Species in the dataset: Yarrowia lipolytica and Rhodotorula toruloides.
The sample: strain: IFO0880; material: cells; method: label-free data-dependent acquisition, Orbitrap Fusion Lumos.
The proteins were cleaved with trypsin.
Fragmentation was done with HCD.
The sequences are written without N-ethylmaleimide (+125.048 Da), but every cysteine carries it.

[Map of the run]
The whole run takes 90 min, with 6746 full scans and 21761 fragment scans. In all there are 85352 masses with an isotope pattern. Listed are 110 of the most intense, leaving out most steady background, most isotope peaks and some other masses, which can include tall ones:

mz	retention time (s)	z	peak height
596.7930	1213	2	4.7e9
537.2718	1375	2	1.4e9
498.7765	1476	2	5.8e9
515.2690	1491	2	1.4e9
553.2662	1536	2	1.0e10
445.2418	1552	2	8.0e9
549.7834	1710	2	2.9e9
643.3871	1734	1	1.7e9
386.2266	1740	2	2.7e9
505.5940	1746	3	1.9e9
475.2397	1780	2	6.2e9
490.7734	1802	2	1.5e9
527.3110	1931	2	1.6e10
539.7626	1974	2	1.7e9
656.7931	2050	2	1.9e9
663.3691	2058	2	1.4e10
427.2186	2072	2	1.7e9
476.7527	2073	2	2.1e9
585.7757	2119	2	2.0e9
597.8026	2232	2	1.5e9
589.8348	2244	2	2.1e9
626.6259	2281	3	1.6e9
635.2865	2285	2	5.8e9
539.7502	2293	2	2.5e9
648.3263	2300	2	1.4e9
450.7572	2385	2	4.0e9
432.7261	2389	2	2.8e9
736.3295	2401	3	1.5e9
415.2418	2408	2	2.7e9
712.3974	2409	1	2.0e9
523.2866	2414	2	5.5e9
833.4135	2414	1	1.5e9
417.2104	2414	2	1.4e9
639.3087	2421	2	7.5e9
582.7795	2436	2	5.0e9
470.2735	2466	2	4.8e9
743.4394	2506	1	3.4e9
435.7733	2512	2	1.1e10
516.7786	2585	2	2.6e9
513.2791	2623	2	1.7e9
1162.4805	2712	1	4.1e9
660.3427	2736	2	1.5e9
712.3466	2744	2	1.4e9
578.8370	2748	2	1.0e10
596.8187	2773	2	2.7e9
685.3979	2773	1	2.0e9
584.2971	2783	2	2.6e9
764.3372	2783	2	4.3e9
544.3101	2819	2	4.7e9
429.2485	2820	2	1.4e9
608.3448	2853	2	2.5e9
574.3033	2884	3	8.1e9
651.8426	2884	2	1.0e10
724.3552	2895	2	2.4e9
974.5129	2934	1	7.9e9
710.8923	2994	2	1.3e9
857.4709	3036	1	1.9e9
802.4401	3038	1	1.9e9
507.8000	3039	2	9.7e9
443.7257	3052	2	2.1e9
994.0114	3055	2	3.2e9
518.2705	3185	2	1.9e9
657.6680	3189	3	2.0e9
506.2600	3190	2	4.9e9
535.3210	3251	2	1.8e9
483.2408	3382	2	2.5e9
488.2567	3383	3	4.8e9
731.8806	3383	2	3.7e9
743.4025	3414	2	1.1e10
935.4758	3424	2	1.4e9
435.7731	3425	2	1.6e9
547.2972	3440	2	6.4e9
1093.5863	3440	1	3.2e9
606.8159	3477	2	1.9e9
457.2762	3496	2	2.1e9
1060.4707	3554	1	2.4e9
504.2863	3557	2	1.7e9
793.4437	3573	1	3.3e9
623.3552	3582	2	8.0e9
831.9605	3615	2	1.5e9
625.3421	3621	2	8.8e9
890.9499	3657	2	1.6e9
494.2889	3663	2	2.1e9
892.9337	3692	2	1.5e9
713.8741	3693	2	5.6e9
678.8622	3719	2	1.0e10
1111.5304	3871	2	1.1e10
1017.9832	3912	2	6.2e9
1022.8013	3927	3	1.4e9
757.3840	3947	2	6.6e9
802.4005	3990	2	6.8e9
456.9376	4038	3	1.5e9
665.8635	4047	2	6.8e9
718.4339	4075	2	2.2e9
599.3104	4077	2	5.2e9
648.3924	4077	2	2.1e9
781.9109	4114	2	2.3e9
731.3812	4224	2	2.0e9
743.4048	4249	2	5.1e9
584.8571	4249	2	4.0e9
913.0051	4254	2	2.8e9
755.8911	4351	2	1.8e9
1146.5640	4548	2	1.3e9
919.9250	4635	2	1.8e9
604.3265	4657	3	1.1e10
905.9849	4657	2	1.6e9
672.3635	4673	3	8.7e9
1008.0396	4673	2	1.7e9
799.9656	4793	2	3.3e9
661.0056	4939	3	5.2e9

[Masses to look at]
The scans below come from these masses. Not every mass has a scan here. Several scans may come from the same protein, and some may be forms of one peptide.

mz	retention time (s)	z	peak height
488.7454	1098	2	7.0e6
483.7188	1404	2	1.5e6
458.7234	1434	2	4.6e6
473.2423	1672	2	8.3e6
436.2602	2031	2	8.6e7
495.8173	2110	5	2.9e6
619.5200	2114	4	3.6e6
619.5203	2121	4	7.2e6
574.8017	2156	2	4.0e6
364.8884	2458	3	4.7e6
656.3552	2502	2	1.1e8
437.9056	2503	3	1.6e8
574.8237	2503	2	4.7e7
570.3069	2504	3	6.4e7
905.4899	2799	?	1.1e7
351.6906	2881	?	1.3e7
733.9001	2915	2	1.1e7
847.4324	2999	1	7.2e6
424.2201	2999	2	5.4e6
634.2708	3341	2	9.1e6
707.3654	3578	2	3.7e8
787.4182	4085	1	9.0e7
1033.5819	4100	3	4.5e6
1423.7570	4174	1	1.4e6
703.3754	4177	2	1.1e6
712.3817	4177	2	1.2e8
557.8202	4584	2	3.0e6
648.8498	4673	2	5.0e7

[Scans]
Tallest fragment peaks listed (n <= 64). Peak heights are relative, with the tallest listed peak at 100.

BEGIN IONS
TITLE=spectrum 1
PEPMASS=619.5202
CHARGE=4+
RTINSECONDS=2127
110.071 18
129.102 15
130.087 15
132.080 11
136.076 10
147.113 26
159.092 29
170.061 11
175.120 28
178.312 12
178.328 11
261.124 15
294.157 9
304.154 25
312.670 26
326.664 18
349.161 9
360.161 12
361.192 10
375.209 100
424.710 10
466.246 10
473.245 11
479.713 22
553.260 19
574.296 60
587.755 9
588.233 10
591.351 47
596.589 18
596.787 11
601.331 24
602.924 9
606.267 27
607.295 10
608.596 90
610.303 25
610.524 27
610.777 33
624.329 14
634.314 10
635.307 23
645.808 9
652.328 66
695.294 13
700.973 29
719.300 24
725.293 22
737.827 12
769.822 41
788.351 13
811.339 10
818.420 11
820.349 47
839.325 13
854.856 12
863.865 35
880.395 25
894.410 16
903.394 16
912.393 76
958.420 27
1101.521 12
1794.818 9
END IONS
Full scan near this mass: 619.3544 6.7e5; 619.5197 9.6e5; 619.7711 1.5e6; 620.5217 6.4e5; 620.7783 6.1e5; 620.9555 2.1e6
Interpretation: WATHGVPSTTNCHPHM[Oxidation]SDPMK
Confidence in the match: highly likely
Source protein: D-fructose-6-phosphate amidotransferase (Rt10032_c03g1513, A0A511KC35)
Fragment ions:
| m/z | ion |
|---|---|
| 375.209 | y3 |
| 608.596 | y15 3+ |
| 912.393 | y15 2+ |
| 652.328 | b6 |
| 820.349 | y13 2+ |
| 769.822 | y12 2+ |
| 863.865 | y14 2+ |
| 700.973 | b18 3+ |
| 159.092 | immonium W |
| 958.420 | y8 |
| 147.113 | y1 |
| 880.395 | y15-CH4SO 2+ |
| 719.300 | y11 2+ |
| 479.713 | y8 2+ |
| 553.260 | b5 |
| 326.664 | b6 2+ |
| 110.071 | immonium H |
| 903.394 | y15-H2O 2+ |
| 129.102 | y1-H2O |
| 130.087 | y1-NH3 |
| 261.124 | y2-NH3 |
| 624.329 | a6 |
| 788.351 | y13-CH4SO 2+ |
| 854.856 | y14-H2O 2+ |
| 737.827 | y12-CH4SO 2+ |
| 818.420 | b8-H2O |
| 634.314 | b6-H2O |
| 811.339 | y13-H2O 2+ |
| 294.157 | internal HGV |

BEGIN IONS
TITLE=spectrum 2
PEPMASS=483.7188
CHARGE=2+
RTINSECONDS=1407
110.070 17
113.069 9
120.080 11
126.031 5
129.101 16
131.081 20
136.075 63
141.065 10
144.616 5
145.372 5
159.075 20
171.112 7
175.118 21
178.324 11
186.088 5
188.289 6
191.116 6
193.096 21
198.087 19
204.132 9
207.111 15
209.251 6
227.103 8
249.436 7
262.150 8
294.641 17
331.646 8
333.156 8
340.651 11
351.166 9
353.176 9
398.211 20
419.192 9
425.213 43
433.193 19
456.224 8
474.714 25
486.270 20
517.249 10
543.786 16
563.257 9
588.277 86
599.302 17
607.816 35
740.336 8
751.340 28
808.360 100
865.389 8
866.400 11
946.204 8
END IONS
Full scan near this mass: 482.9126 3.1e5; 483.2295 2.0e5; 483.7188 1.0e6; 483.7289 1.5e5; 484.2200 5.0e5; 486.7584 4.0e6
Interpretation: GTGYYYSR
Confidence in the match: almost certain
Source protein: BY PROTMAP: gi|472581364|gb|EMS19103.1| DnaJ family protein [Rhodosporidium toruloides NP11] gi|647395449|emb|CDR36869.1| RHTO0S02e07910g1_1 [Rhodosporidium toruloides] (FGENESH: predicted gene_8.242, A0A0K3CMW5)
Fragment ions:
| m/z | ion |
|---|---|
| 808.360 | y6 |
| 588.277 | y4 |
| 136.075 | immonium Y |
| 425.213 | y3 |
| 751.340 | y5 |
| 474.714 | parent-H2O 2+ |
| 175.118 | y1 |
| 159.075 | b2 |
| 131.081 | a2 |
| 198.087 | b3-H2O |
| 294.641 | y4 2+ |
| 141.065 | b2-H2O |
| 262.150 | y2 |

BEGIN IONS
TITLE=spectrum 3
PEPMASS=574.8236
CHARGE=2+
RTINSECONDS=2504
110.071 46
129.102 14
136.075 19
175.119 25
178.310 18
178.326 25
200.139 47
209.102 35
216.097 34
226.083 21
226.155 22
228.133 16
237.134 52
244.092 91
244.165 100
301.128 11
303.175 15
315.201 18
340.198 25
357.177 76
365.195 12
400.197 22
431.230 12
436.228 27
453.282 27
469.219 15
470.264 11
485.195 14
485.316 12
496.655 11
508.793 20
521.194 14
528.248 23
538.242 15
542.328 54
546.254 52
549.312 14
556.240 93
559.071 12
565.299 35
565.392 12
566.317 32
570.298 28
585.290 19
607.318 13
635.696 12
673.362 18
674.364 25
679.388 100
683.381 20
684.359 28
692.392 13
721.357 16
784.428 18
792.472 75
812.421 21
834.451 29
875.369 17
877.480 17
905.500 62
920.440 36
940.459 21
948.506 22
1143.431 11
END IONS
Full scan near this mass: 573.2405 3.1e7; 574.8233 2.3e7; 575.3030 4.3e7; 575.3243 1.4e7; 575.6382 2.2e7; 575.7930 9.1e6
Interpretation: NELLHGGIAPK
Confidence in the match: almost certain
Source protein: D-fructose-6-phosphate amidotransferase (Rt10032_c03g1513, A0A511KC35)
Fragment ions:
| m/z | ion |
|---|---|
| 679.388 | y7 |
| 244.165 | y2 |
| 244.092 | b2 |
| 357.177 | b3 |
| 792.472 | y8 |
| 542.328 | y6 |
| 110.071 | immonium H |
| 216.097 | a2 |
| 566.317 | parent-NH3 2+ |
| 834.451 | b8 |
| 453.282 | y9 2+ |
| 340.198 | y7 2+ |
| 226.155 | y2-H2O |
| 226.083 | b2-H2O |
| 508.793 | y10-H2O 2+ |
| 315.201 | y3 |
| 228.133 | internal GGI |
| 721.357 | b7 |
| 129.102 | y1-H2O |
| 607.318 | b5 |
| 485.316 | y5 |
| 365.195 | internal LHGG |
| 470.264 | b4 |

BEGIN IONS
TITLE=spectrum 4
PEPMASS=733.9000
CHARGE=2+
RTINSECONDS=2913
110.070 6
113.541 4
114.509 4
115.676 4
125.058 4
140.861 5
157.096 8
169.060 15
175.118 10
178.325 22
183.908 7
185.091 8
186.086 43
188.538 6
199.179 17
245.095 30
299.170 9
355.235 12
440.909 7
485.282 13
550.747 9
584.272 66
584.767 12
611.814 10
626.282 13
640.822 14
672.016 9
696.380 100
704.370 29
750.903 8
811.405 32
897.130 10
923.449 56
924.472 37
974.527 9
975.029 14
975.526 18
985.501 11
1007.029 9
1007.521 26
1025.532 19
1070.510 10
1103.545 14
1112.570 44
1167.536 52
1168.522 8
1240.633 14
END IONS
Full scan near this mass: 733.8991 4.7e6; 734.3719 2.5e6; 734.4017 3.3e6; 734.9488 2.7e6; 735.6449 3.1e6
Interpretation: LLQSTLDPNPNVR
Confidence in the match: almost certain
Source protein: RHTO0S03e10792g1_1 (RHTO0S_03e10792g, A0A061AN40)
Fragment ions:
| m/z | ion |
|---|---|
| 696.380 | y6 |
| 1112.570 | y10 |
| 924.472 | y8 |
| 811.405 | y7 |
| 1007.521 | y9-H2O |
| 1025.532 | y9 |
| 199.179 | a2 |
| 1240.633 | y11 |
| 485.282 | y4 |
| 355.235 | b3 |
| 611.814 | y11-H2O 2+ |
| 175.118 | y1 |

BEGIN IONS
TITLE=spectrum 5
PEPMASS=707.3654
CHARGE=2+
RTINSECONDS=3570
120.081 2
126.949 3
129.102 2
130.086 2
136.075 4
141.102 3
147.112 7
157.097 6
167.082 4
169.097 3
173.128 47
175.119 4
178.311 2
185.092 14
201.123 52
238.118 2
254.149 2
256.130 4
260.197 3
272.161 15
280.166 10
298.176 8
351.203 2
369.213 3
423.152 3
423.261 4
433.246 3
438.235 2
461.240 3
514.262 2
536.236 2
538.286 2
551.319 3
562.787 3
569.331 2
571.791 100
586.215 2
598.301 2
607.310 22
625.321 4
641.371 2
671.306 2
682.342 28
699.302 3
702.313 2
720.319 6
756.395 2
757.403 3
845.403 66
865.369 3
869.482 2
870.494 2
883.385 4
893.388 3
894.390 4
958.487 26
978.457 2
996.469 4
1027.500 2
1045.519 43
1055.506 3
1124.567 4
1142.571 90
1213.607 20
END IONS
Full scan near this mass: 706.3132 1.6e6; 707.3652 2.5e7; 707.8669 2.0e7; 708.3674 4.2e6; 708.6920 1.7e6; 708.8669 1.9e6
Interpretation: SLAPSIYGSDYIK
Confidence in the match: almost certain
Source protein: D-fructose-6-phosphate amidotransferase (Rt10032_c03g1513, A0A511KC35)
Fragment ions:
| m/z | ion |
|---|---|
| 571.791 | y10 2+ |
| 1142.571 | y10 |
| 845.403 | y7 |
| 201.123 | b2 |
| 173.128 | a2 |
| 1045.519 | y9 |
| 682.342 | y6 |
| 958.487 | y8 |
| 607.310 | y11 2+ |
| 1213.607 | y11 |
| 272.161 | b3 |
| 185.092 | internal PS |
| 280.166 | internal PSI-H2O |
| 298.176 | internal PSI |
| 147.112 | y1 |
| 157.097 | internal PS-CO |
| 423.261 | y3 |
| 256.130 | internal APS |
| 167.082 | internal PS-H2O |
| 625.321 | y5 |
| 1124.567 | y10-H2O |
| 136.075 | immonium Y |
| 260.197 | y2 |
| 141.102 | internal AP-CO |
| 369.213 | b4 |
| 169.097 | internal AP |
| 562.787 | y10-H2O 2+ |
| 423.152 | internal YGSD |
| 461.240 | internal PSIY |
| 551.319 | b6-H2O |
| 1027.500 | y9-H2O |
| 130.086 | y1-NH3 |
| 351.203 | b4-H2O |
| 538.286 | y4 |
| 238.118 | internal APS-H2O |
| 254.149 | b3-H2O |
| 438.235 | b5-H2O |
| 514.262 | y9-H2O 2+ |
| 129.102 | y1-H2O |
| 598.301 | y11-H2O 2+ |
| 569.331 | b6 |

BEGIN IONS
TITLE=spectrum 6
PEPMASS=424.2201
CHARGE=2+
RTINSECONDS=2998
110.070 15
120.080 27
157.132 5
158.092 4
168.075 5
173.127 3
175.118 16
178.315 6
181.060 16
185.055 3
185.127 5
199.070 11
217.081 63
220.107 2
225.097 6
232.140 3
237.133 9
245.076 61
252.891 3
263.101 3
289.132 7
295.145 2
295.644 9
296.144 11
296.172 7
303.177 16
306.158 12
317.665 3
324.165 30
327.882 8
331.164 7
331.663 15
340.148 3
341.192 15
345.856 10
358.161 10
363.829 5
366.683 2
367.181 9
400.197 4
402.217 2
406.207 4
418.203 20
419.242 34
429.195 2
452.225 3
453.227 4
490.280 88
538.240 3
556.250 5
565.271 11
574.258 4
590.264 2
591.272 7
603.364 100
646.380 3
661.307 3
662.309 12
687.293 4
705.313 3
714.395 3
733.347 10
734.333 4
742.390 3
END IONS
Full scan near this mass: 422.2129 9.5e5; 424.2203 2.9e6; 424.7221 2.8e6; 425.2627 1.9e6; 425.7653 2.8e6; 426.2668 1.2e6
Interpretation: DELALMR
Confidence in the match: almost certain
Source protein: Hamartin protein-domain containing protein (FGENESH: predicted gene_4.188, A0A0K3CH82)
Fragment ions:
| m/z | ion |
|---|---|
| 603.364 | y5 |
| 490.280 | y4 |
| 217.081 | a2 |
| 245.076 | b2 |
| 419.242 | y3 |
| 175.118 | y1 |
| 306.158 | y2 |
| 358.161 | b3 |
| 237.133 | y4-NH3 2+ |
| 289.132 | y2-NH3 |
| 185.127 | internal LA |
| 157.132 | internal LA-CO |
| 158.092 | y1-NH3 |
| 714.395 | y6-H2O |
| 340.148 | b3-H2O |
| 402.217 | y3-NH3 |
| 429.195 | b4 |

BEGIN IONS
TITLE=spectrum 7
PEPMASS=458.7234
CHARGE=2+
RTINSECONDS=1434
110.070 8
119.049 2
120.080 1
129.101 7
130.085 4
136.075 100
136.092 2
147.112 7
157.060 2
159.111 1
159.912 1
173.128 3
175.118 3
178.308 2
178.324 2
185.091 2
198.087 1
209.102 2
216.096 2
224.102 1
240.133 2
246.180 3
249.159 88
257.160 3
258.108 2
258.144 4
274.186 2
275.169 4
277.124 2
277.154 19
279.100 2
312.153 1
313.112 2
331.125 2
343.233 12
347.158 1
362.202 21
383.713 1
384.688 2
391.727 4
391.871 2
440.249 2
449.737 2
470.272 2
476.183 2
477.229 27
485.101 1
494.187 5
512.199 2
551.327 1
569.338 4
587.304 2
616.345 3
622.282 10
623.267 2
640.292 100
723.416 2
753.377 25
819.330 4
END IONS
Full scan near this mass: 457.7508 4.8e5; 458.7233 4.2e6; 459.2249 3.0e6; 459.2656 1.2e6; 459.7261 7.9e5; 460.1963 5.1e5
Interpretation: YLYDSQK
Confidence in the match: almost certain
Source protein: D-fructose-6-phosphate amidotransferase (Rt10032_c03g1513, A0A511KC35)
Fragment ions:
| m/z | ion |
|---|---|
| 136.075 | immonium Y |
| 640.292 | y5 |
| 249.159 | a2 |
| 477.229 | y4 |
| 753.377 | y6 |
| 362.202 | y3 |
| 277.154 | b2 |
| 622.282 | y5-H2O |
| 147.112 | y1 |
| 129.101 | y1-H2O |
| 494.187 | internal YDSQ |
| 130.085 | y1-NH3 |
| 258.144 | y2-NH3 |
| 275.169 | y2 |
| 257.160 | y2-H2O |
| 623.267 | y5-NH3 |
| 313.112 | internal DSQ-H2O |
| 331.125 | internal DSQ |
| 216.096 | internal SQ |
| 198.087 | internal SQ-H2O |

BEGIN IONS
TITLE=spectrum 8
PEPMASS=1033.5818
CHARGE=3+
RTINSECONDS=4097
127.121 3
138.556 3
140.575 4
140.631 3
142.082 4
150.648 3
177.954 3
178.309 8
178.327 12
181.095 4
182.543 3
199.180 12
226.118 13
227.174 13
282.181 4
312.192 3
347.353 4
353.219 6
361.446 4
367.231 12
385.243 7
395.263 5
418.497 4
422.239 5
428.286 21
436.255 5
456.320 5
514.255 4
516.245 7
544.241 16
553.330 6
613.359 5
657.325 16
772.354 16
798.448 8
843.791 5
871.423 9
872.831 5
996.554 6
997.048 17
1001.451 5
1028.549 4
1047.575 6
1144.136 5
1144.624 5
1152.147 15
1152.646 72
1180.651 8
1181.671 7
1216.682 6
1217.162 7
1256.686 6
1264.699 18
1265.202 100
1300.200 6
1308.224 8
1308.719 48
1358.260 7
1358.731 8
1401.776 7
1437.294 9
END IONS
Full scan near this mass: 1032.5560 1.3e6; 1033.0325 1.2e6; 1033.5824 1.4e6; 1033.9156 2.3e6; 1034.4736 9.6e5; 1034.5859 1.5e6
Interpretation: LLASVSPQPITPYRPVAQPTAIANGQPALK
Confidence in the match: highly likely
Source protein: ISWI chromatin-remodeling complex ATPase ISW2 (AAT19DRAFT_8977, A0A2T0AIT5)
Fragment ions:
| m/z | ion |
|---|---|
| 1308.719 | y13 |
| 428.286 | y4 |
| 1264.699 | y24 2+ |
| 1152.147 | y22 2+ |
| 227.174 | b2 |
| 199.180 | a2 |
| 367.231 | b4-H2O |
| 798.448 | y8 |
| 1308.224 | y25 2+ |
| 1180.651 | y12 |
| 385.243 | b4 |
| 996.554 | y19 2+ |
| 553.330 | b6-H2O |
| 613.359 | y6 |
| 436.255 | internal PQPI |
| 282.181 | internal PAL |
| 312.192 | internal PIT |

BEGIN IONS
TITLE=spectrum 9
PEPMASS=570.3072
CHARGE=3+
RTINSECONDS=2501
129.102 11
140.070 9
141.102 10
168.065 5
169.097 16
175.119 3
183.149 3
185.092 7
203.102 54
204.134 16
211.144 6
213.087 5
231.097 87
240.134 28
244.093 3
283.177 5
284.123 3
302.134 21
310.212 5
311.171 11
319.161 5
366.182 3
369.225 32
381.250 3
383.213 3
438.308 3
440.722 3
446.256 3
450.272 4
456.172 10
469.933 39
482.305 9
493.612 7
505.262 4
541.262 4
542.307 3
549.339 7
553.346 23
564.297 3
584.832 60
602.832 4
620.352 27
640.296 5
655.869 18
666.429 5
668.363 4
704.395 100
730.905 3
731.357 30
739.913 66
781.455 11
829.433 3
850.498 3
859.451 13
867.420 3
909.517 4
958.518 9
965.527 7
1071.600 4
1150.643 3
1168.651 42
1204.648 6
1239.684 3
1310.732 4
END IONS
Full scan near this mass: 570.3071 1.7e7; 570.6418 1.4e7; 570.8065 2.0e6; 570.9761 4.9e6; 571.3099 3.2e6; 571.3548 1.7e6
Interpretation: TEAPAAPLVKPESVDGK
Confidence in the match: almost certain
Source protein: ATP-dependent DNA helicase II subunit 2 (KU80, A0A059XCF6)
Fragment ions:
| m/z | ion |
|---|---|
| 704.395 | y14 2+ |
| 231.097 | b2 |
| 739.913 | y15 2+ |
| 584.832 | y11 2+ |
| 203.102 | a2 |
| 1168.651 | y11 |
| 469.933 | y14 3+ |
| 731.357 | y7 |
| 240.134 | internal APA |
| 620.352 | y12 2+ |
| 302.134 | b3 |
| 655.869 | y13 2+ |
| 204.134 | y2 |
| 169.097 | internal AP |
| 859.451 | y8 |
| 311.171 | internal APAA |
| 129.102 | y1-H2O |
| 141.102 | internal AP-CO |
| 958.518 | y9 |
| 493.612 | y15 3+ |
| 549.339 | internal PAAPLV |
| 211.144 | internal PL |
| 1204.648 | b12 |
| 310.212 | internal PLV |
| 213.087 | b2-H2O |
| 319.161 | y3 |
| 1310.732 | y13 |
| 450.272 | internal PAAPL |
| 1071.600 | y10 |
| 602.832 | b12 2+ |
| 505.262 | y5 |
| 541.262 | b6 |
| 730.905 | y15-H2O 2+ |
| 1239.684 | y12 |
| 183.149 | internal PL-CO |
| 1150.643 | y11-H2O |
| 438.308 | internal PLVK |
| 284.123 | b3-H2O |
| 381.250 | internal APLV |
| 366.182 | y7 2+ |

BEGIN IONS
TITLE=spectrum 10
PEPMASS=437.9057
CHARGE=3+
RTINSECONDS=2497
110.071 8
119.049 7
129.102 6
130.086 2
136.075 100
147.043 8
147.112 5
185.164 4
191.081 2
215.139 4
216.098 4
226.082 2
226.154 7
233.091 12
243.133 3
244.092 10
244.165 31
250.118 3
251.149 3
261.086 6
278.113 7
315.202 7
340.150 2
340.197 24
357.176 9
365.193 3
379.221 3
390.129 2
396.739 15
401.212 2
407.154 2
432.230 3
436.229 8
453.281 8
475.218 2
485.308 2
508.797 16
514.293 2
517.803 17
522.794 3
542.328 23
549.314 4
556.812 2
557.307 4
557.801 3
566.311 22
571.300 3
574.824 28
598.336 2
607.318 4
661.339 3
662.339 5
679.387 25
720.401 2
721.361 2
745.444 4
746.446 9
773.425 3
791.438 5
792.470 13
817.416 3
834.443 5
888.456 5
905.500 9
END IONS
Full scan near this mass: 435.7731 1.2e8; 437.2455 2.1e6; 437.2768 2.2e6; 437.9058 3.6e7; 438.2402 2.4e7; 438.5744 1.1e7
Compared with scan 3, this peptide measures about 163.06 Da heavier. The two peak together, so the shorter may have broken off the longer in the ion source. Recurring here: scan 3's y2, y3, y5, y6, y7, y7 2+, y8 and y9 2+. Moved by the same mass: that scan's b2 to 407.154 (b3 here).
Interpretation: YNELLHGGIAPK
Confidence in the match: almost certain
Source protein: D-fructose-6-phosphate amidotransferase (Rt10032_c03g1513, A0A511KC35)
Fragment ions:
| m/z | ion |
|---|---|
| 136.075 | immonium Y |
| 244.165 | y2 |
| 574.824 | y11 2+ |
| 679.387 | y7 |
| 340.197 | y7 2+ |
| 542.328 | y6 |
| 566.311 | y11-NH3 2+ |
| 517.803 | y10 2+ |
| 508.797 | y10-H2O 2+ |
| 396.739 | y8 2+ |
| 792.470 | y8 |
| 244.092 | internal NE |
| 357.176 | internal NEL |
| 453.281 | y9 2+ |
| 110.071 | immonium H |
| 226.154 | y2-H2O |
| 278.113 | b2 |
| 315.202 | y3 |
| 261.086 | b2-NH3 |
| 129.102 | y1-H2O |
| 147.112 | y1 |
| 215.139 | internal EL-CO |
| 216.098 | internal NE-CO |
| 251.149 | internal LH |
| 432.230 | parent-NH3 3+ |
| 365.193 | internal LHGG |
| 243.133 | internal EL |
| 250.118 | a2 |
| 485.308 | y5 |
| 130.086 | y1-NH3 |
| 226.082 | internal NE-H2O |
| 407.154 | b3 |
| 390.129 | b3-NH3 |

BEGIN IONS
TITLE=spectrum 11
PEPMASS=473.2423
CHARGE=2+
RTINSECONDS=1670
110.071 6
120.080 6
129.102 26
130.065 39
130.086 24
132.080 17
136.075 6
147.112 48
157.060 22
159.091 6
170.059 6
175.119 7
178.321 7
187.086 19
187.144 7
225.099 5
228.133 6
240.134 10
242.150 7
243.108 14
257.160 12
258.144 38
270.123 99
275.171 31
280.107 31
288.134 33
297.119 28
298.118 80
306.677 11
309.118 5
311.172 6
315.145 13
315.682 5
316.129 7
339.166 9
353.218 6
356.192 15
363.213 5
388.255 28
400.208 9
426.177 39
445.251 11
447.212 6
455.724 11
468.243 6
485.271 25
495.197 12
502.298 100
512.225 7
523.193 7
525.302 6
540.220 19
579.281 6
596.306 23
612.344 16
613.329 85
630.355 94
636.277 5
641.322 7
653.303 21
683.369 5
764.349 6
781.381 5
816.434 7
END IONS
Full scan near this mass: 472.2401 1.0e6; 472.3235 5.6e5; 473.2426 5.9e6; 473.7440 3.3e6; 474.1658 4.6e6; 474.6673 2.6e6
Interpretation: EWQNLQK
Confidence in the match: almost certain
Source protein: ISWI chromatin-remodeling complex ATPase ISW2 (AAT19DRAFT_8977, A0A2T0AIT5)
Fragment ions:
| m/z | ion |
|---|---|
| 502.298 | y4 |
| 630.355 | y5 |
| 613.329 | y5-NH3 |
| 298.118 | b2-H2O |
| 147.112 | y1 |
| 426.177 | b3-H2O |
| 258.144 | y2-NH3 |
| 288.134 | a2 |
| 275.171 | y2 |
| 388.255 | y3 |
| 129.102 | y1-H2O |
| 485.271 | y4-NH3 |
| 130.086 | y1-NH3 |
| 653.303 | b5-H2O |
| 540.220 | b4-H2O |
| 356.192 | internal QNL |
| 243.108 | internal QN |
| 315.145 | internal WQ |
| 257.160 | y2-H2O |
| 400.208 | y6-NH3 2+ |
| 242.150 | internal LQ |
| 816.434 | y6 |
| 316.129 | b2 |
| 228.133 | internal NL |
| 159.091 | immonium W |
| 315.682 | y5 2+ |

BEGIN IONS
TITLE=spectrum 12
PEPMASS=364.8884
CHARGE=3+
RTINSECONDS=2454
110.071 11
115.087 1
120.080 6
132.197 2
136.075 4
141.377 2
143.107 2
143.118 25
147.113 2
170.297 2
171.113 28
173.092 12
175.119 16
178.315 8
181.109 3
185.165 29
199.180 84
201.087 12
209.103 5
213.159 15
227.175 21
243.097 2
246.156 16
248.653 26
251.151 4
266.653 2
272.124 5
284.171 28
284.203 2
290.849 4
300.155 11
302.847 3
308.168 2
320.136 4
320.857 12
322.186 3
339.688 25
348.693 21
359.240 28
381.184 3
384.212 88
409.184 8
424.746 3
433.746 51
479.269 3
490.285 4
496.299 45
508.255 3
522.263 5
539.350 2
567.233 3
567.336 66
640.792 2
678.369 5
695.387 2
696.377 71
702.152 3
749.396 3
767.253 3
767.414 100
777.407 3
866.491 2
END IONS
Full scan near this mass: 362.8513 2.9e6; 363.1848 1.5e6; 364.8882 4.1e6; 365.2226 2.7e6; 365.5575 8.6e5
Interpretation: LLVAEAHLAR
Confidence in the match: almost certain
Source protein: BY PROTMAP: gi|472580707|gb|EMS18485.1| Pol II transcription elongation factor [Rhodosporidium toruloides NP11] gi|647402933|emb|CDR49121.1| RHTO0S23e01068g1_1 [Rhodosporidium toruloides] (FGENESH: predicted gene_1.53, A0A0K3C6C1)
Fragment ions:
| m/z | ion |
|---|---|
| 767.414 | y7 |
| 384.212 | y7 2+ |
| 199.180 | a2 |
| 696.377 | y6 |
| 567.336 | y5 |
| 433.746 | y8 2+ |
| 496.299 | y4 |
| 185.165 | internal LV-CO |
| 171.113 | internal VA |
| 359.240 | y3 |
| 284.171 | y5 2+ |
| 248.653 | y4 2+ |
| 143.118 | internal VA-CO |
| 339.688 | y6-H2O 2+ |
| 227.175 | b2 |
| 348.693 | y6 2+ |
| 175.119 | y1 |
| 246.156 | y2 |
| 213.159 | internal LV |
| 201.087 | internal AE |
| 173.092 | internal AE-CO |
| 110.071 | immonium H |
| 300.155 | internal VAE |
| 409.184 | internal AEAH |
| 209.103 | internal AH |
| 678.369 | y6-H2O |
| 272.124 | internal AEA |
| 251.151 | internal HL |
| 490.285 | y9 2+ |
| 322.186 | internal AHL |
| 181.109 | internal AH-CO |
| 479.269 | y4-NH3 |
| 866.491 | y8 |

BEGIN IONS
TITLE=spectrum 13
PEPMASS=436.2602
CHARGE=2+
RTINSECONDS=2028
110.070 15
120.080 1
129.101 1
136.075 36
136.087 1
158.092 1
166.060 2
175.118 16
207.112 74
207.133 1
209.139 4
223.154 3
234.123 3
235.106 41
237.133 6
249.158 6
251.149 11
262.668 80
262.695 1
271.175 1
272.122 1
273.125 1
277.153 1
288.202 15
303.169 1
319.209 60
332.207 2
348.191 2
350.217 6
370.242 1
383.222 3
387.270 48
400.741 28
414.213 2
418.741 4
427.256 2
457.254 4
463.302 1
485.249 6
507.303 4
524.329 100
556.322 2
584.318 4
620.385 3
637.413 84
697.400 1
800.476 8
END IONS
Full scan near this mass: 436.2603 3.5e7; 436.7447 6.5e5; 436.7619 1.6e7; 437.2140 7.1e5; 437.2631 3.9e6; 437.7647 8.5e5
Interpretation: AYLHVIR
Confidence in the match: almost certain
Source protein: D-fructose-6-phosphate amidotransferase (Rt10032_c03g1513, A0A511KC35)
Fragment ions:
| m/z | ion |
|---|---|
| 524.329 | y4 |
| 637.413 | y5 |
| 262.668 | y4 2+ |
| 207.112 | a2 |
| 319.209 | y5 2+ |
| 387.270 | y3 |
| 235.106 | b2 |
| 136.075 | immonium Y |
| 400.741 | y6 2+ |
| 175.118 | y1 |
| 288.202 | y2 |
| 110.070 | immonium H |
| 251.149 | internal LH |
| 800.476 | y6 |
| 350.217 | internal LHV |
| 485.249 | b4 |
| 249.158 | internal YL-CO |
| 237.133 | internal HV |
| 507.303 | y4-NH3 |
| 457.254 | a4 |
| 584.318 | b5 |
| 209.139 | internal HV-CO |
| 223.154 | internal LH-CO |
| 234.123 | b4-H2O 2+ |
| 620.385 | y5-NH3 |
| 414.213 | internal YLH |
| 556.322 | a5 |
| 348.191 | b3 |
| 427.256 | parent-H2O 2+ |
| 271.175 | y2-NH3 |
| 277.153 | internal YL |
| 697.400 | b6 |
| 463.302 | internal LHVI |
| 370.242 | y3-NH3 |
| 158.092 | y1-NH3 |

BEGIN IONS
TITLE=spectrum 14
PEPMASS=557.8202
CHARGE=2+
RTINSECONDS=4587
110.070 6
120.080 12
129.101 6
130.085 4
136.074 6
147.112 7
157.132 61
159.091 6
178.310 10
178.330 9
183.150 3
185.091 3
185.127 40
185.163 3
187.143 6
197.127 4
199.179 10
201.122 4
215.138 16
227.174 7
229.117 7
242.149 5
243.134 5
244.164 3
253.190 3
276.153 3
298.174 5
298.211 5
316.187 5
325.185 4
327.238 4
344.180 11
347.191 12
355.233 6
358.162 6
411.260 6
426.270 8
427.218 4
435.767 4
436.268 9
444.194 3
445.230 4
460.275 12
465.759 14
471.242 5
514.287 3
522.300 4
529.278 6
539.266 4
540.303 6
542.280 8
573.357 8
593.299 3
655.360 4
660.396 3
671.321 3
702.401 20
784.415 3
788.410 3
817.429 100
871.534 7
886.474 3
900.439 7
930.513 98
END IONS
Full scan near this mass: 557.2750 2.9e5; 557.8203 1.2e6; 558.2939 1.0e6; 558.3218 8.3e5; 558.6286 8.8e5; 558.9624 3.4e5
Interpretation: ALIDEILAEK
Confidence in the match: almost certain
Source protein: Proteophosphoglycan ppg4 (FGENESH: predicted gene_5.255, A0A0K3CAU0)
Fragment ions:
| m/z | ion |
|---|---|
| 817.429 | y7 |
| 930.513 | y8 |
| 157.132 | a2 |
| 185.127 | b2 |
| 702.401 | y6 |
| 215.138 | internal EI-CO |
| 465.759 | y8 2+ |
| 460.275 | y4 |
| 347.191 | y3 |
| 199.179 | internal LI-CO |
| 573.357 | y5 |
| 542.280 | b5 |
| 227.174 | internal LI |
| 147.112 | y1 |
| 229.117 | internal ID |
| 129.101 | y1-H2O |
| 358.162 | internal IDE |
| 471.242 | internal LIDE |
| 298.211 | b3 |
| 243.134 | internal EI |
| 522.300 | y9 2+ |
| 655.360 | b6 |
| 201.122 | internal ID-CO |
| 130.085 | y1-NH3 |
| 276.153 | y2 |
| 514.287 | a5 |

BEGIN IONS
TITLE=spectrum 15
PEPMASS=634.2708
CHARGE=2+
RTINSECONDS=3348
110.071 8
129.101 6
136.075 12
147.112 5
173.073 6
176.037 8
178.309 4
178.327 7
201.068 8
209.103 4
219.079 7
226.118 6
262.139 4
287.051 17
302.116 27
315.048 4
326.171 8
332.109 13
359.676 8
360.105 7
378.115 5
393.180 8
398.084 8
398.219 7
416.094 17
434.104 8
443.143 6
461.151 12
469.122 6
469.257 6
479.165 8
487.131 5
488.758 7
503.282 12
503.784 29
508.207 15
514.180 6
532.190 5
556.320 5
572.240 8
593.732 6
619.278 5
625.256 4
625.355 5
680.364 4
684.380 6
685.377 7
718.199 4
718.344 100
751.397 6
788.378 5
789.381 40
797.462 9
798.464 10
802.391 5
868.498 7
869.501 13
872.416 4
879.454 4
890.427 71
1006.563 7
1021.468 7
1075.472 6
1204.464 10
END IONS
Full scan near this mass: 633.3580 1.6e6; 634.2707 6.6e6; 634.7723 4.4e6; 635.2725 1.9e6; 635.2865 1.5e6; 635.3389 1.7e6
Interpretation: CM[Oxidation]TAPIDMDK via the M+2 peak
Confidence in the match: highly likely
Source protein: D-fructose-6-phosphate amidotransferase (Rt10032_c03g1513, A0A511KC35)
Fragment ions:
| m/z | ion |
|---|---|
| 718.344 | y6 |
| 890.427 | y8 |
| 789.381 | y7 |
| 508.207 | y4 |
| 326.171 | internal PID |
| 359.676 | y6 2+ |
| 393.180 | y3 |
| 201.068 | a1 |
| 572.240 | internal PIDMD |
| 129.101 | y1-H2O |
| 147.112 | y1 |
| 262.139 | y2 |
| 872.416 | y8-H2O |

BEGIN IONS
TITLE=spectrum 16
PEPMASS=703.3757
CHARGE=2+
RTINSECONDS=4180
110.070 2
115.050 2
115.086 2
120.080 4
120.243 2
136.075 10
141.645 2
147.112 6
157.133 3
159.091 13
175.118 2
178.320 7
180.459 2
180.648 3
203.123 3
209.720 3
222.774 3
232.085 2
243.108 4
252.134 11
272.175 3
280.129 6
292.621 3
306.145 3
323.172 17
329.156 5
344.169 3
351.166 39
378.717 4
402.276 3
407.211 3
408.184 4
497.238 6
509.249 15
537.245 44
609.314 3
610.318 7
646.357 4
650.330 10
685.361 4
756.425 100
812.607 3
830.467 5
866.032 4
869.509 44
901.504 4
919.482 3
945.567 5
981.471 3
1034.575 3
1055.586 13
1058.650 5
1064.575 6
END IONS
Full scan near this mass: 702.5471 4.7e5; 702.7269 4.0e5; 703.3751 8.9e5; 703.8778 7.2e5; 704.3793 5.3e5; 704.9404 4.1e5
Interpretation: [Glu->pyro-Glu]-EPAAWLPAADAALK
Confidence in the match: about even
Source protein: a variant or close relative of D-fructose-6-phosphate amidotransferase (Rt10032_c03g1513, A0A511KC35), if the peptide is right
Fragment ions:
| m/z | ion |
|---|---|
| 756.425 | y8 |
| 869.509 | y9 |
| 537.245 | b5 |
| 351.166 | b4 |
| 323.172 | a4 |
| 509.249 | a5 |
| 1055.586 | y10 |
| 159.091 | immonium W |
| 252.134 | a3 |
| 650.330 | b6 |
| 147.112 | y1 |
| 497.238 | internal PAADAA |
| 280.129 | b3 |
| 378.717 | y8 2+ |

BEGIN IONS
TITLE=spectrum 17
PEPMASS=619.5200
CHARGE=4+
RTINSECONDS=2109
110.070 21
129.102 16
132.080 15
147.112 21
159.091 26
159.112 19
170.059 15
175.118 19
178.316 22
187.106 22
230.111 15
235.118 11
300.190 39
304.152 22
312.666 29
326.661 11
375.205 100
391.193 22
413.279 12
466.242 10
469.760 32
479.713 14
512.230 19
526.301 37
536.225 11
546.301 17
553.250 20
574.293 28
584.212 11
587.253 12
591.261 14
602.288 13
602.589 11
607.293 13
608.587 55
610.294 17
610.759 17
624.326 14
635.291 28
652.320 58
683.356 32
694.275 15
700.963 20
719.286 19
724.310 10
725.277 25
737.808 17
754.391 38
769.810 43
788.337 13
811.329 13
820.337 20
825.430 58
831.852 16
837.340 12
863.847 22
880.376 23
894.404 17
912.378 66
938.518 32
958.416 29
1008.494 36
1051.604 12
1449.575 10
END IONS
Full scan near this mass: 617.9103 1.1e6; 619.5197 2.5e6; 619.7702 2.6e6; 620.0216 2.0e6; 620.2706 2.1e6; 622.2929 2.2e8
The same precursor as scan 1 and at about the same time. Recurring here: scan 1's y8, y8 2+, y11 2+, y12 2+, y13 2+, y14 2+, y15 2+ and y15 3+.
Interpretation: WATHGVPSTTNCHPHM[Oxidation]SDPMK
Confidence in the match: highly likely
Source protein: D-fructose-6-phosphate amidotransferase (Rt10032_c03g1513, A0A511KC35)
Fragment ions:
| m/z | ion |
|---|---|
| 375.205 | y3 |
| 912.378 | y15 2+ |
| 652.320 | b6 |
| 608.587 | y15 3+ |
| 769.810 | y12 2+ |
| 958.416 | y8 |
| 159.091 | immonium W |
| 880.376 | y15-CH4SO 2+ |
| 863.847 | y14 2+ |
| 110.070 | immonium H |
| 147.112 | y1 |
| 700.963 | b18 3+ |
| 553.250 | b5 |
| 820.337 | y13 2+ |
| 719.286 | y11 2+ |
| 737.808 | y12-CH4SO 2+ |
| 831.852 | y14-CH4SO 2+ |
| 129.102 | y1-H2O |
| 624.326 | a6 |
| 479.713 | y8 2+ |
| 811.329 | y13-H2O 2+ |
| 788.337 | y13-CH4SO 2+ |
| 584.212 | internal PHM[Oxidation]SD |
| 326.661 | b6 2+ |
| 724.310 | y6 |

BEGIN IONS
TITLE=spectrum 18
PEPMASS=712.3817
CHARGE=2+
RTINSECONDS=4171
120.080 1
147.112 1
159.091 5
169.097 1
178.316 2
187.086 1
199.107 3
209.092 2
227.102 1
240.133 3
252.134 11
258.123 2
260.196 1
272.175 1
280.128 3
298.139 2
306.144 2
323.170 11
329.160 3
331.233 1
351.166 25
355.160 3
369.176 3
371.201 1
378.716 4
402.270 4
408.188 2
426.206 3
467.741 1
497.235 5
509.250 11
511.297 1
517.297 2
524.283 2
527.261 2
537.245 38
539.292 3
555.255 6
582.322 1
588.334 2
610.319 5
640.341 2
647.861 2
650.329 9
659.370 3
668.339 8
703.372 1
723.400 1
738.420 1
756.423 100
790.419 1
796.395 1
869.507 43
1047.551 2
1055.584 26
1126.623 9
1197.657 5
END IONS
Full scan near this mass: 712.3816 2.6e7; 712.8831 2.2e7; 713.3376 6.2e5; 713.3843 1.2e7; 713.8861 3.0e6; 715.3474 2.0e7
Interpretation: EPAAWLPAADAALK
Confidence in the match: almost certain
Source protein: a variant or close relative of D-fructose-6-phosphate amidotransferase (Rt10032_c03g1513, A0A511KC35)
Fragment ions:
| m/z | ion |
|---|---|
| 756.423 | y8 |
| 869.507 | y9 |
| 537.245 | b5-H2O |
| 1055.584 | y10 |
| 351.166 | b4-H2O |
| 650.329 | b6-H2O |
| 1126.623 | y11 |
| 668.339 | b6 |
| 555.255 | b5 |
| 159.091 | immonium W |
| 1197.657 | y12 |
| 497.235 | internal PAADAA |
| 402.270 | y4 |
| 378.716 | y8 2+ |
| 329.160 | internal AAW |
| 280.128 | b3-H2O |
| 355.160 | internal PAAD |
| 369.176 | b4 |
| 240.133 | internal PAA |
| 199.107 | a2 |
| 659.370 | y7 |
| 539.292 | internal PAAWL |
| 640.341 | a6 |
| 527.261 | a5 |
| 588.334 | y6 |
| 517.297 | y5 |
| 647.861 | y13 2+ |
| 258.123 | internal AW |
| 298.139 | b3 |
| 209.092 | b2-H2O |
| 738.420 | y8-H2O |
| 331.233 | y3 |
| 260.196 | y2 |
| 147.112 | y1 |
| 227.102 | b2 |
| 169.097 | internal PA |
| 703.372 | parent-H2O 2+ |

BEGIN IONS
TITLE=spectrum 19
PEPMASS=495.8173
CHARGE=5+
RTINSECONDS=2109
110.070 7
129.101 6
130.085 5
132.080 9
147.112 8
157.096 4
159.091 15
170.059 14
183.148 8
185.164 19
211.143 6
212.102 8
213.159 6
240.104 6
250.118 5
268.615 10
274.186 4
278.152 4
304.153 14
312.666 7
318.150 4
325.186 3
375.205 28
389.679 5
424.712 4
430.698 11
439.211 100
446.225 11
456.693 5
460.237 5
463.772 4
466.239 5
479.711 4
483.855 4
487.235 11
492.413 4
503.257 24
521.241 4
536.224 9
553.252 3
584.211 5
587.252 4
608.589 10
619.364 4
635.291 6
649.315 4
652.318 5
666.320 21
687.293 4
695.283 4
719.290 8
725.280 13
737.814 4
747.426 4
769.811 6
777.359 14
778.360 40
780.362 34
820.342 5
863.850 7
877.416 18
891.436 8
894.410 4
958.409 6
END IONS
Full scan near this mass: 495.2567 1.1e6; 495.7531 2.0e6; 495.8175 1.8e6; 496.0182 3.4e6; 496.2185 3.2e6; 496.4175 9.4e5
Same neutral mass as scan 17, in a different charge state and at about the same time. Recurring here: that scan's y3, y8, y8 2+, y11 2+, y12 2+, y13 2+, y14 2+ and y15 3+.
Interpretation: WATHGVPSTTNCHPHM[Oxidation]SDPMK
Confidence in the match: almost certain
Source protein: D-fructose-6-phosphate amidotransferase (Rt10032_c03g1513, A0A511KC35)
Fragment ions:
| m/z | ion |
|---|---|
| 375.205 | y3 |
| 159.091 | immonium W |
| 608.589 | y15 3+ |
| 147.112 | y1 |
| 719.290 | y11 2+ |
| 863.850 | y14 2+ |
| 110.070 | immonium H |
| 769.811 | y12 2+ |
| 958.409 | y8 |
| 129.101 | y1-H2O |
| 820.342 | y13 2+ |
| 652.318 | b6 |
| 130.085 | y1-NH3 |
| 687.293 | y11-CH4SO 2+ |
| 479.711 | y8 2+ |
| 894.410 | y8-CH4SO |
| 737.814 | y12-CH4SO 2+ |
| 278.152 | y2 |
| 492.413 | parent-NH3 5+ |
| 553.252 | b5 |

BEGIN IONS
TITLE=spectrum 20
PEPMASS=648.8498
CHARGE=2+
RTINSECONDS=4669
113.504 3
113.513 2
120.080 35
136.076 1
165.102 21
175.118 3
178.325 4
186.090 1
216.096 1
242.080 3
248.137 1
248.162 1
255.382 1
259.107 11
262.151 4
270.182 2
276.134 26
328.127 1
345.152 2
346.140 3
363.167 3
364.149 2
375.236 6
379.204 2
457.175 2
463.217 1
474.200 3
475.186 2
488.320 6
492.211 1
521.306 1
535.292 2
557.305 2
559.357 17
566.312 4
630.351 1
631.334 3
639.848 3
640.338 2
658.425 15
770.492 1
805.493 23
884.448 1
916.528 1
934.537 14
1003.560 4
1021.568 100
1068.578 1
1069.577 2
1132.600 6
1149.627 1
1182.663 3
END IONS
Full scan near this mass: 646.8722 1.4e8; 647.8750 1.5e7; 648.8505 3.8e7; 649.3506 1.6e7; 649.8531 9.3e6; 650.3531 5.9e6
Interpretation: FQSEFVALLSR
Confidence in the match: almost certain
Source protein: DNA/RNA-binding protein Kin17 containing protein (Rt10032_c12g4823, A0A511KLQ5)
Fragment ions:
| m/z | ion |
|---|---|
| 1021.568 | y9 |
| 120.080 | immonium F |
| 276.134 | b2 |
| 805.493 | y7 |
| 559.357 | y5 |
| 658.425 | y6 |
| 934.537 | y8 |
| 259.107 | b2-NH3 |
| 1132.600 | y10-NH3 |
| 488.320 | y4 |
| 375.236 | y3 |
| 566.312 | y10-H2O 2+ |
| 262.151 | y2 |
| 1003.560 | y9-H2O |
| 363.167 | b3 |
| 639.848 | parent-H2O 2+ |
| 346.140 | b3-NH3 |
| 175.118 | y1 |
| 474.200 | b4-H2O |
| 640.338 | parent-NH3 2+ |
| 345.152 | b3-H2O |
| 364.149 | internal SEF |
| 475.186 | b4-NH3 |
| 492.211 | b4 |
| 1149.627 | y10 |
| 248.137 | a2 |
| 463.217 | internal SEFV |
| 216.096 | internal QS |
| 916.528 | y8-H2O |

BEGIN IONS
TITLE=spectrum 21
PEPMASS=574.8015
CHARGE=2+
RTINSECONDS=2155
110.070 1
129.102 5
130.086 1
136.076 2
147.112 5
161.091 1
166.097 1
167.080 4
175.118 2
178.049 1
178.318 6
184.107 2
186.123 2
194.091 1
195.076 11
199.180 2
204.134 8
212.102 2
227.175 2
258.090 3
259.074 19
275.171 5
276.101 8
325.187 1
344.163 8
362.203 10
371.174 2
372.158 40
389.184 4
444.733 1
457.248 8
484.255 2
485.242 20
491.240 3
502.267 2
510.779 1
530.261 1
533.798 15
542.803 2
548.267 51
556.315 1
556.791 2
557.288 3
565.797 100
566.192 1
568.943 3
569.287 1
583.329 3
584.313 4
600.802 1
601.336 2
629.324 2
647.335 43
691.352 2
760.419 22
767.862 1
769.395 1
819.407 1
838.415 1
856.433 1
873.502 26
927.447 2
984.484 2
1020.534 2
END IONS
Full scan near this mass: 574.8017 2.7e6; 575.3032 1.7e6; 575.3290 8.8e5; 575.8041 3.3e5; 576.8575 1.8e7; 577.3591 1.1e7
Interpretation: QM[Oxidation]LLVGESAGK
Confidence in the match: almost certain
Source protein: DNA/RNA-binding protein Kin17 containing protein (Rt10032_c12g4823, A0A511KLQ5)
Fragment ions:
| m/z | ion |
|---|---|
| 565.797 | parent-H2O 2+ |
| 548.267 | y6 |
| 647.335 | y7 |
| 372.158 | b3-NH3 |
| 873.502 | y9 |
| 760.419 | y8 |
| 485.242 | b4-NH3 |
| 259.074 | b2-NH3 |
| 362.203 | y4 |
| 204.134 | y2 |
| 276.101 | b2 |
| 147.112 | y1 |
| 129.102 | y1-H2O |
| 275.171 | y3 |
| 389.184 | b3 |
| 584.313 | b5-NH3 |
| 258.090 | b2-H2O |
| 491.240 | y5 |
| 583.329 | b5-H2O |
| 502.267 | b4 |
| 542.803 | parent-CH4SO 2+ |
| 186.123 | y2-H2O |
| 371.174 | b3-H2O |
| 484.255 | b4-H2O |
| 227.175 | internal LL |
| 984.484 | b10-H2O |
| 1020.534 | y10 |
| 199.180 | internal LL-CO |
| 212.102 | b2-CH4SO |
| 629.324 | y7-H2O |
| 601.336 | b5 |
| 130.086 | y1-NH3 |
| 530.261 | y6-H2O |
| 325.187 | b3-CH4SO |
| 769.395 | b7-H2O |

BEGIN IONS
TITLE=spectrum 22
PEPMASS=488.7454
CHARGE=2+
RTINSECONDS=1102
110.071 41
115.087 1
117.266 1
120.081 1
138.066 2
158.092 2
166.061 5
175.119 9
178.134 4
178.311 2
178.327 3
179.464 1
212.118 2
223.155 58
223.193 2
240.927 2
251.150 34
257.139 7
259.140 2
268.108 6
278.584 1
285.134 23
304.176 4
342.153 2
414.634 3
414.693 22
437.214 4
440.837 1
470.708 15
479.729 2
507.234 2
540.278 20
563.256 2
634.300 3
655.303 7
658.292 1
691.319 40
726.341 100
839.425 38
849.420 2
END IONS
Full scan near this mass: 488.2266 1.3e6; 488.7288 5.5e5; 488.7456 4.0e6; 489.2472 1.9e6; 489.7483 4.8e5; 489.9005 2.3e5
Interpretation: HIADYTTR
Confidence in the match: almost certain
Source protein: DNA/RNA-binding protein Kin17 containing protein (Rt10032_c12g4823, A0A511KLQ5)
Fragment ions:
| m/z | ion |
|---|---|
| 726.341 | y6 |
| 223.155 | a2 |
| 110.071 | immonium H |
| 839.425 | y7 |
| 251.150 | b2 |
| 540.278 | y4 |
| 175.119 | y1 |
| 655.303 | y5 |
| 304.176 | b3-H2O |
| 437.214 | b4 |
| 158.092 | y1-NH3 |
| 259.140 | y2-NH3 |

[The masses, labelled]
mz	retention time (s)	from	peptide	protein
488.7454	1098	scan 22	HIADYTTR	DNA/RNA-binding protein Kin17 containing protein (A0A511KLQ5)
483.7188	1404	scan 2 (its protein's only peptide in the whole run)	GTGYYYSR	BY PROTMAP: gi|472581364|gb|EMS19103.1| DnaJ family protein [Rhodosporidium toruloides NP11] gi|647395449|emb|CDR36869.1| RHTO0S02e07910g1_1 [Rhodosporidium toruloides] (A0A0K3CMW5) (rests on one peptide)
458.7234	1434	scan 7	YLYDSQK	D-fructose-6-phosphate amidotransferase (A0A511KC35)
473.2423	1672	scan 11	EWQNLQK	ISWI chromatin-remodeling complex ATPase ISW2 (A0A2T0AIT5)
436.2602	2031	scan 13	AYLHVIR	D-fructose-6-phosphate amidotransferase (A0A511KC35)
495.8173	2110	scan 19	WATHGVPSTTNCHPHM[Oxidation]SDPMK	D-fructose-6-phosphate amidotransferase (A0A511KC35)
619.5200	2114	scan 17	WATHGVPSTTNCHPHM[Oxidation]SDPMK	D-fructose-6-phosphate amidotransferase (A0A511KC35)
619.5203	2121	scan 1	WATHGVPSTTNCHPHM[Oxidation]SDPMK	D-fructose-6-phosphate amidotransferase (A0A511KC35)
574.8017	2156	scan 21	QM[Oxidation]LLVGESAGK	DNA/RNA-binding protein Kin17 containing protein (A0A511KLQ5)
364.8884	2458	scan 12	LLVAEAHLAR	BY PROTMAP: gi|472580707|gb|EMS18485.1| Pol II transcription elongation factor [Rhodosporidium toruloides NP11] gi|647402933|emb|CDR49121.1| RHTO0S23e01068g1_1 [Rhodosporidium toruloides] (A0A0K3C6C1)
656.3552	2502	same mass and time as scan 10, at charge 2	YNELLHGGIAPK	D-fructose-6-phosphate amidotransferase (A0A511KC35)
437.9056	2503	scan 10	YNELLHGGIAPK	D-fructose-6-phosphate amidotransferase (A0A511KC35)
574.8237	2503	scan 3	NELLHGGIAPK	D-fructose-6-phosphate amidotransferase (A0A511KC35)
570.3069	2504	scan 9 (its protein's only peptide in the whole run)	TEAPAAPLVKPESVDGK	KU80 (rests on one peptide)
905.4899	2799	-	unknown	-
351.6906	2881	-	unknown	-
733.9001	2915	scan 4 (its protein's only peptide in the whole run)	LLQSTLDPNPNVR	RHTO0S03e10792g1_1 (A0A061AN40) (rests on one peptide)
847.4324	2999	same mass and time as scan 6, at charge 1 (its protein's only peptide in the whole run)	DELALMR	Hamartin protein-domain containing protein (A0A0K3CH82) (rests on one peptide)
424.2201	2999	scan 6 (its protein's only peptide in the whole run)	DELALMR	Hamartin protein-domain containing protein (A0A0K3CH82) (rests on one peptide)
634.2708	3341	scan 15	CM[Oxidation]TAPIDMDK via the M+2 peak	D-fructose-6-phosphate amidotransferase (A0A511KC35)
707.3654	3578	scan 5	SLAPSIYGSDYIK	D-fructose-6-phosphate amidotransferase (A0A511KC35)
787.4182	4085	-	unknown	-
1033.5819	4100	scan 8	LLASVSPQPITPYRPVAQPTAIANGQPALK	ISWI chromatin-remodeling complex ATPase ISW2 (A0A2T0AIT5)
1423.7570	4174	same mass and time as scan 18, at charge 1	EPAAWLPAADAALK	a variant or close relative of D-fructose-6-phosphate amidotransferase (A0A511KC35)
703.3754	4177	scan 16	[Glu->pyro-Glu]-EPAAWLPAADAALK (only a guess)	a variant or close relative of D-fructose-6-phosphate amidotransferase (A0A511KC35), if the peptide is right
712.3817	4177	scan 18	EPAAWLPAADAALK	a variant or close relative of D-fructose-6-phosphate amidotransferase (A0A511KC35)
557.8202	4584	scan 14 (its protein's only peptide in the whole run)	ALIDEILAEK	Proteophosphoglycan ppg4 (A0A0K3CAU0) (rests on one peptide)
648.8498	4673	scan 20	FQSEFVALLSR	DNA/RNA-binding protein Kin17 containing protein (A0A511KLQ5)

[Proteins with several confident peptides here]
- Scans 1, 3, 5, 7, 10, 13, 15, 17, 18 and 19: 8 peptides of D-fructose-6-phosphate amidotransferase (Rt10032_c03g1513, A0A511KC35) or of its close relatives. Scan 16 may belong here too.
- Scans 8 and 11: 2 peptides of ISWI chromatin-remodeling complex ATPase ISW2 (AAT19DRAFT_8977, A0A2T0AIT5). These scans cover residues 171-200 and 881-887 of its 1084 residues.
- Scans 20, 21 and 22: 3 peptides of DNA/RNA-binding protein Kin17 containing protein (Rt10032_c12g4823, A0A511KLQ5). These scans cover residues 386-415 of its 685 residues.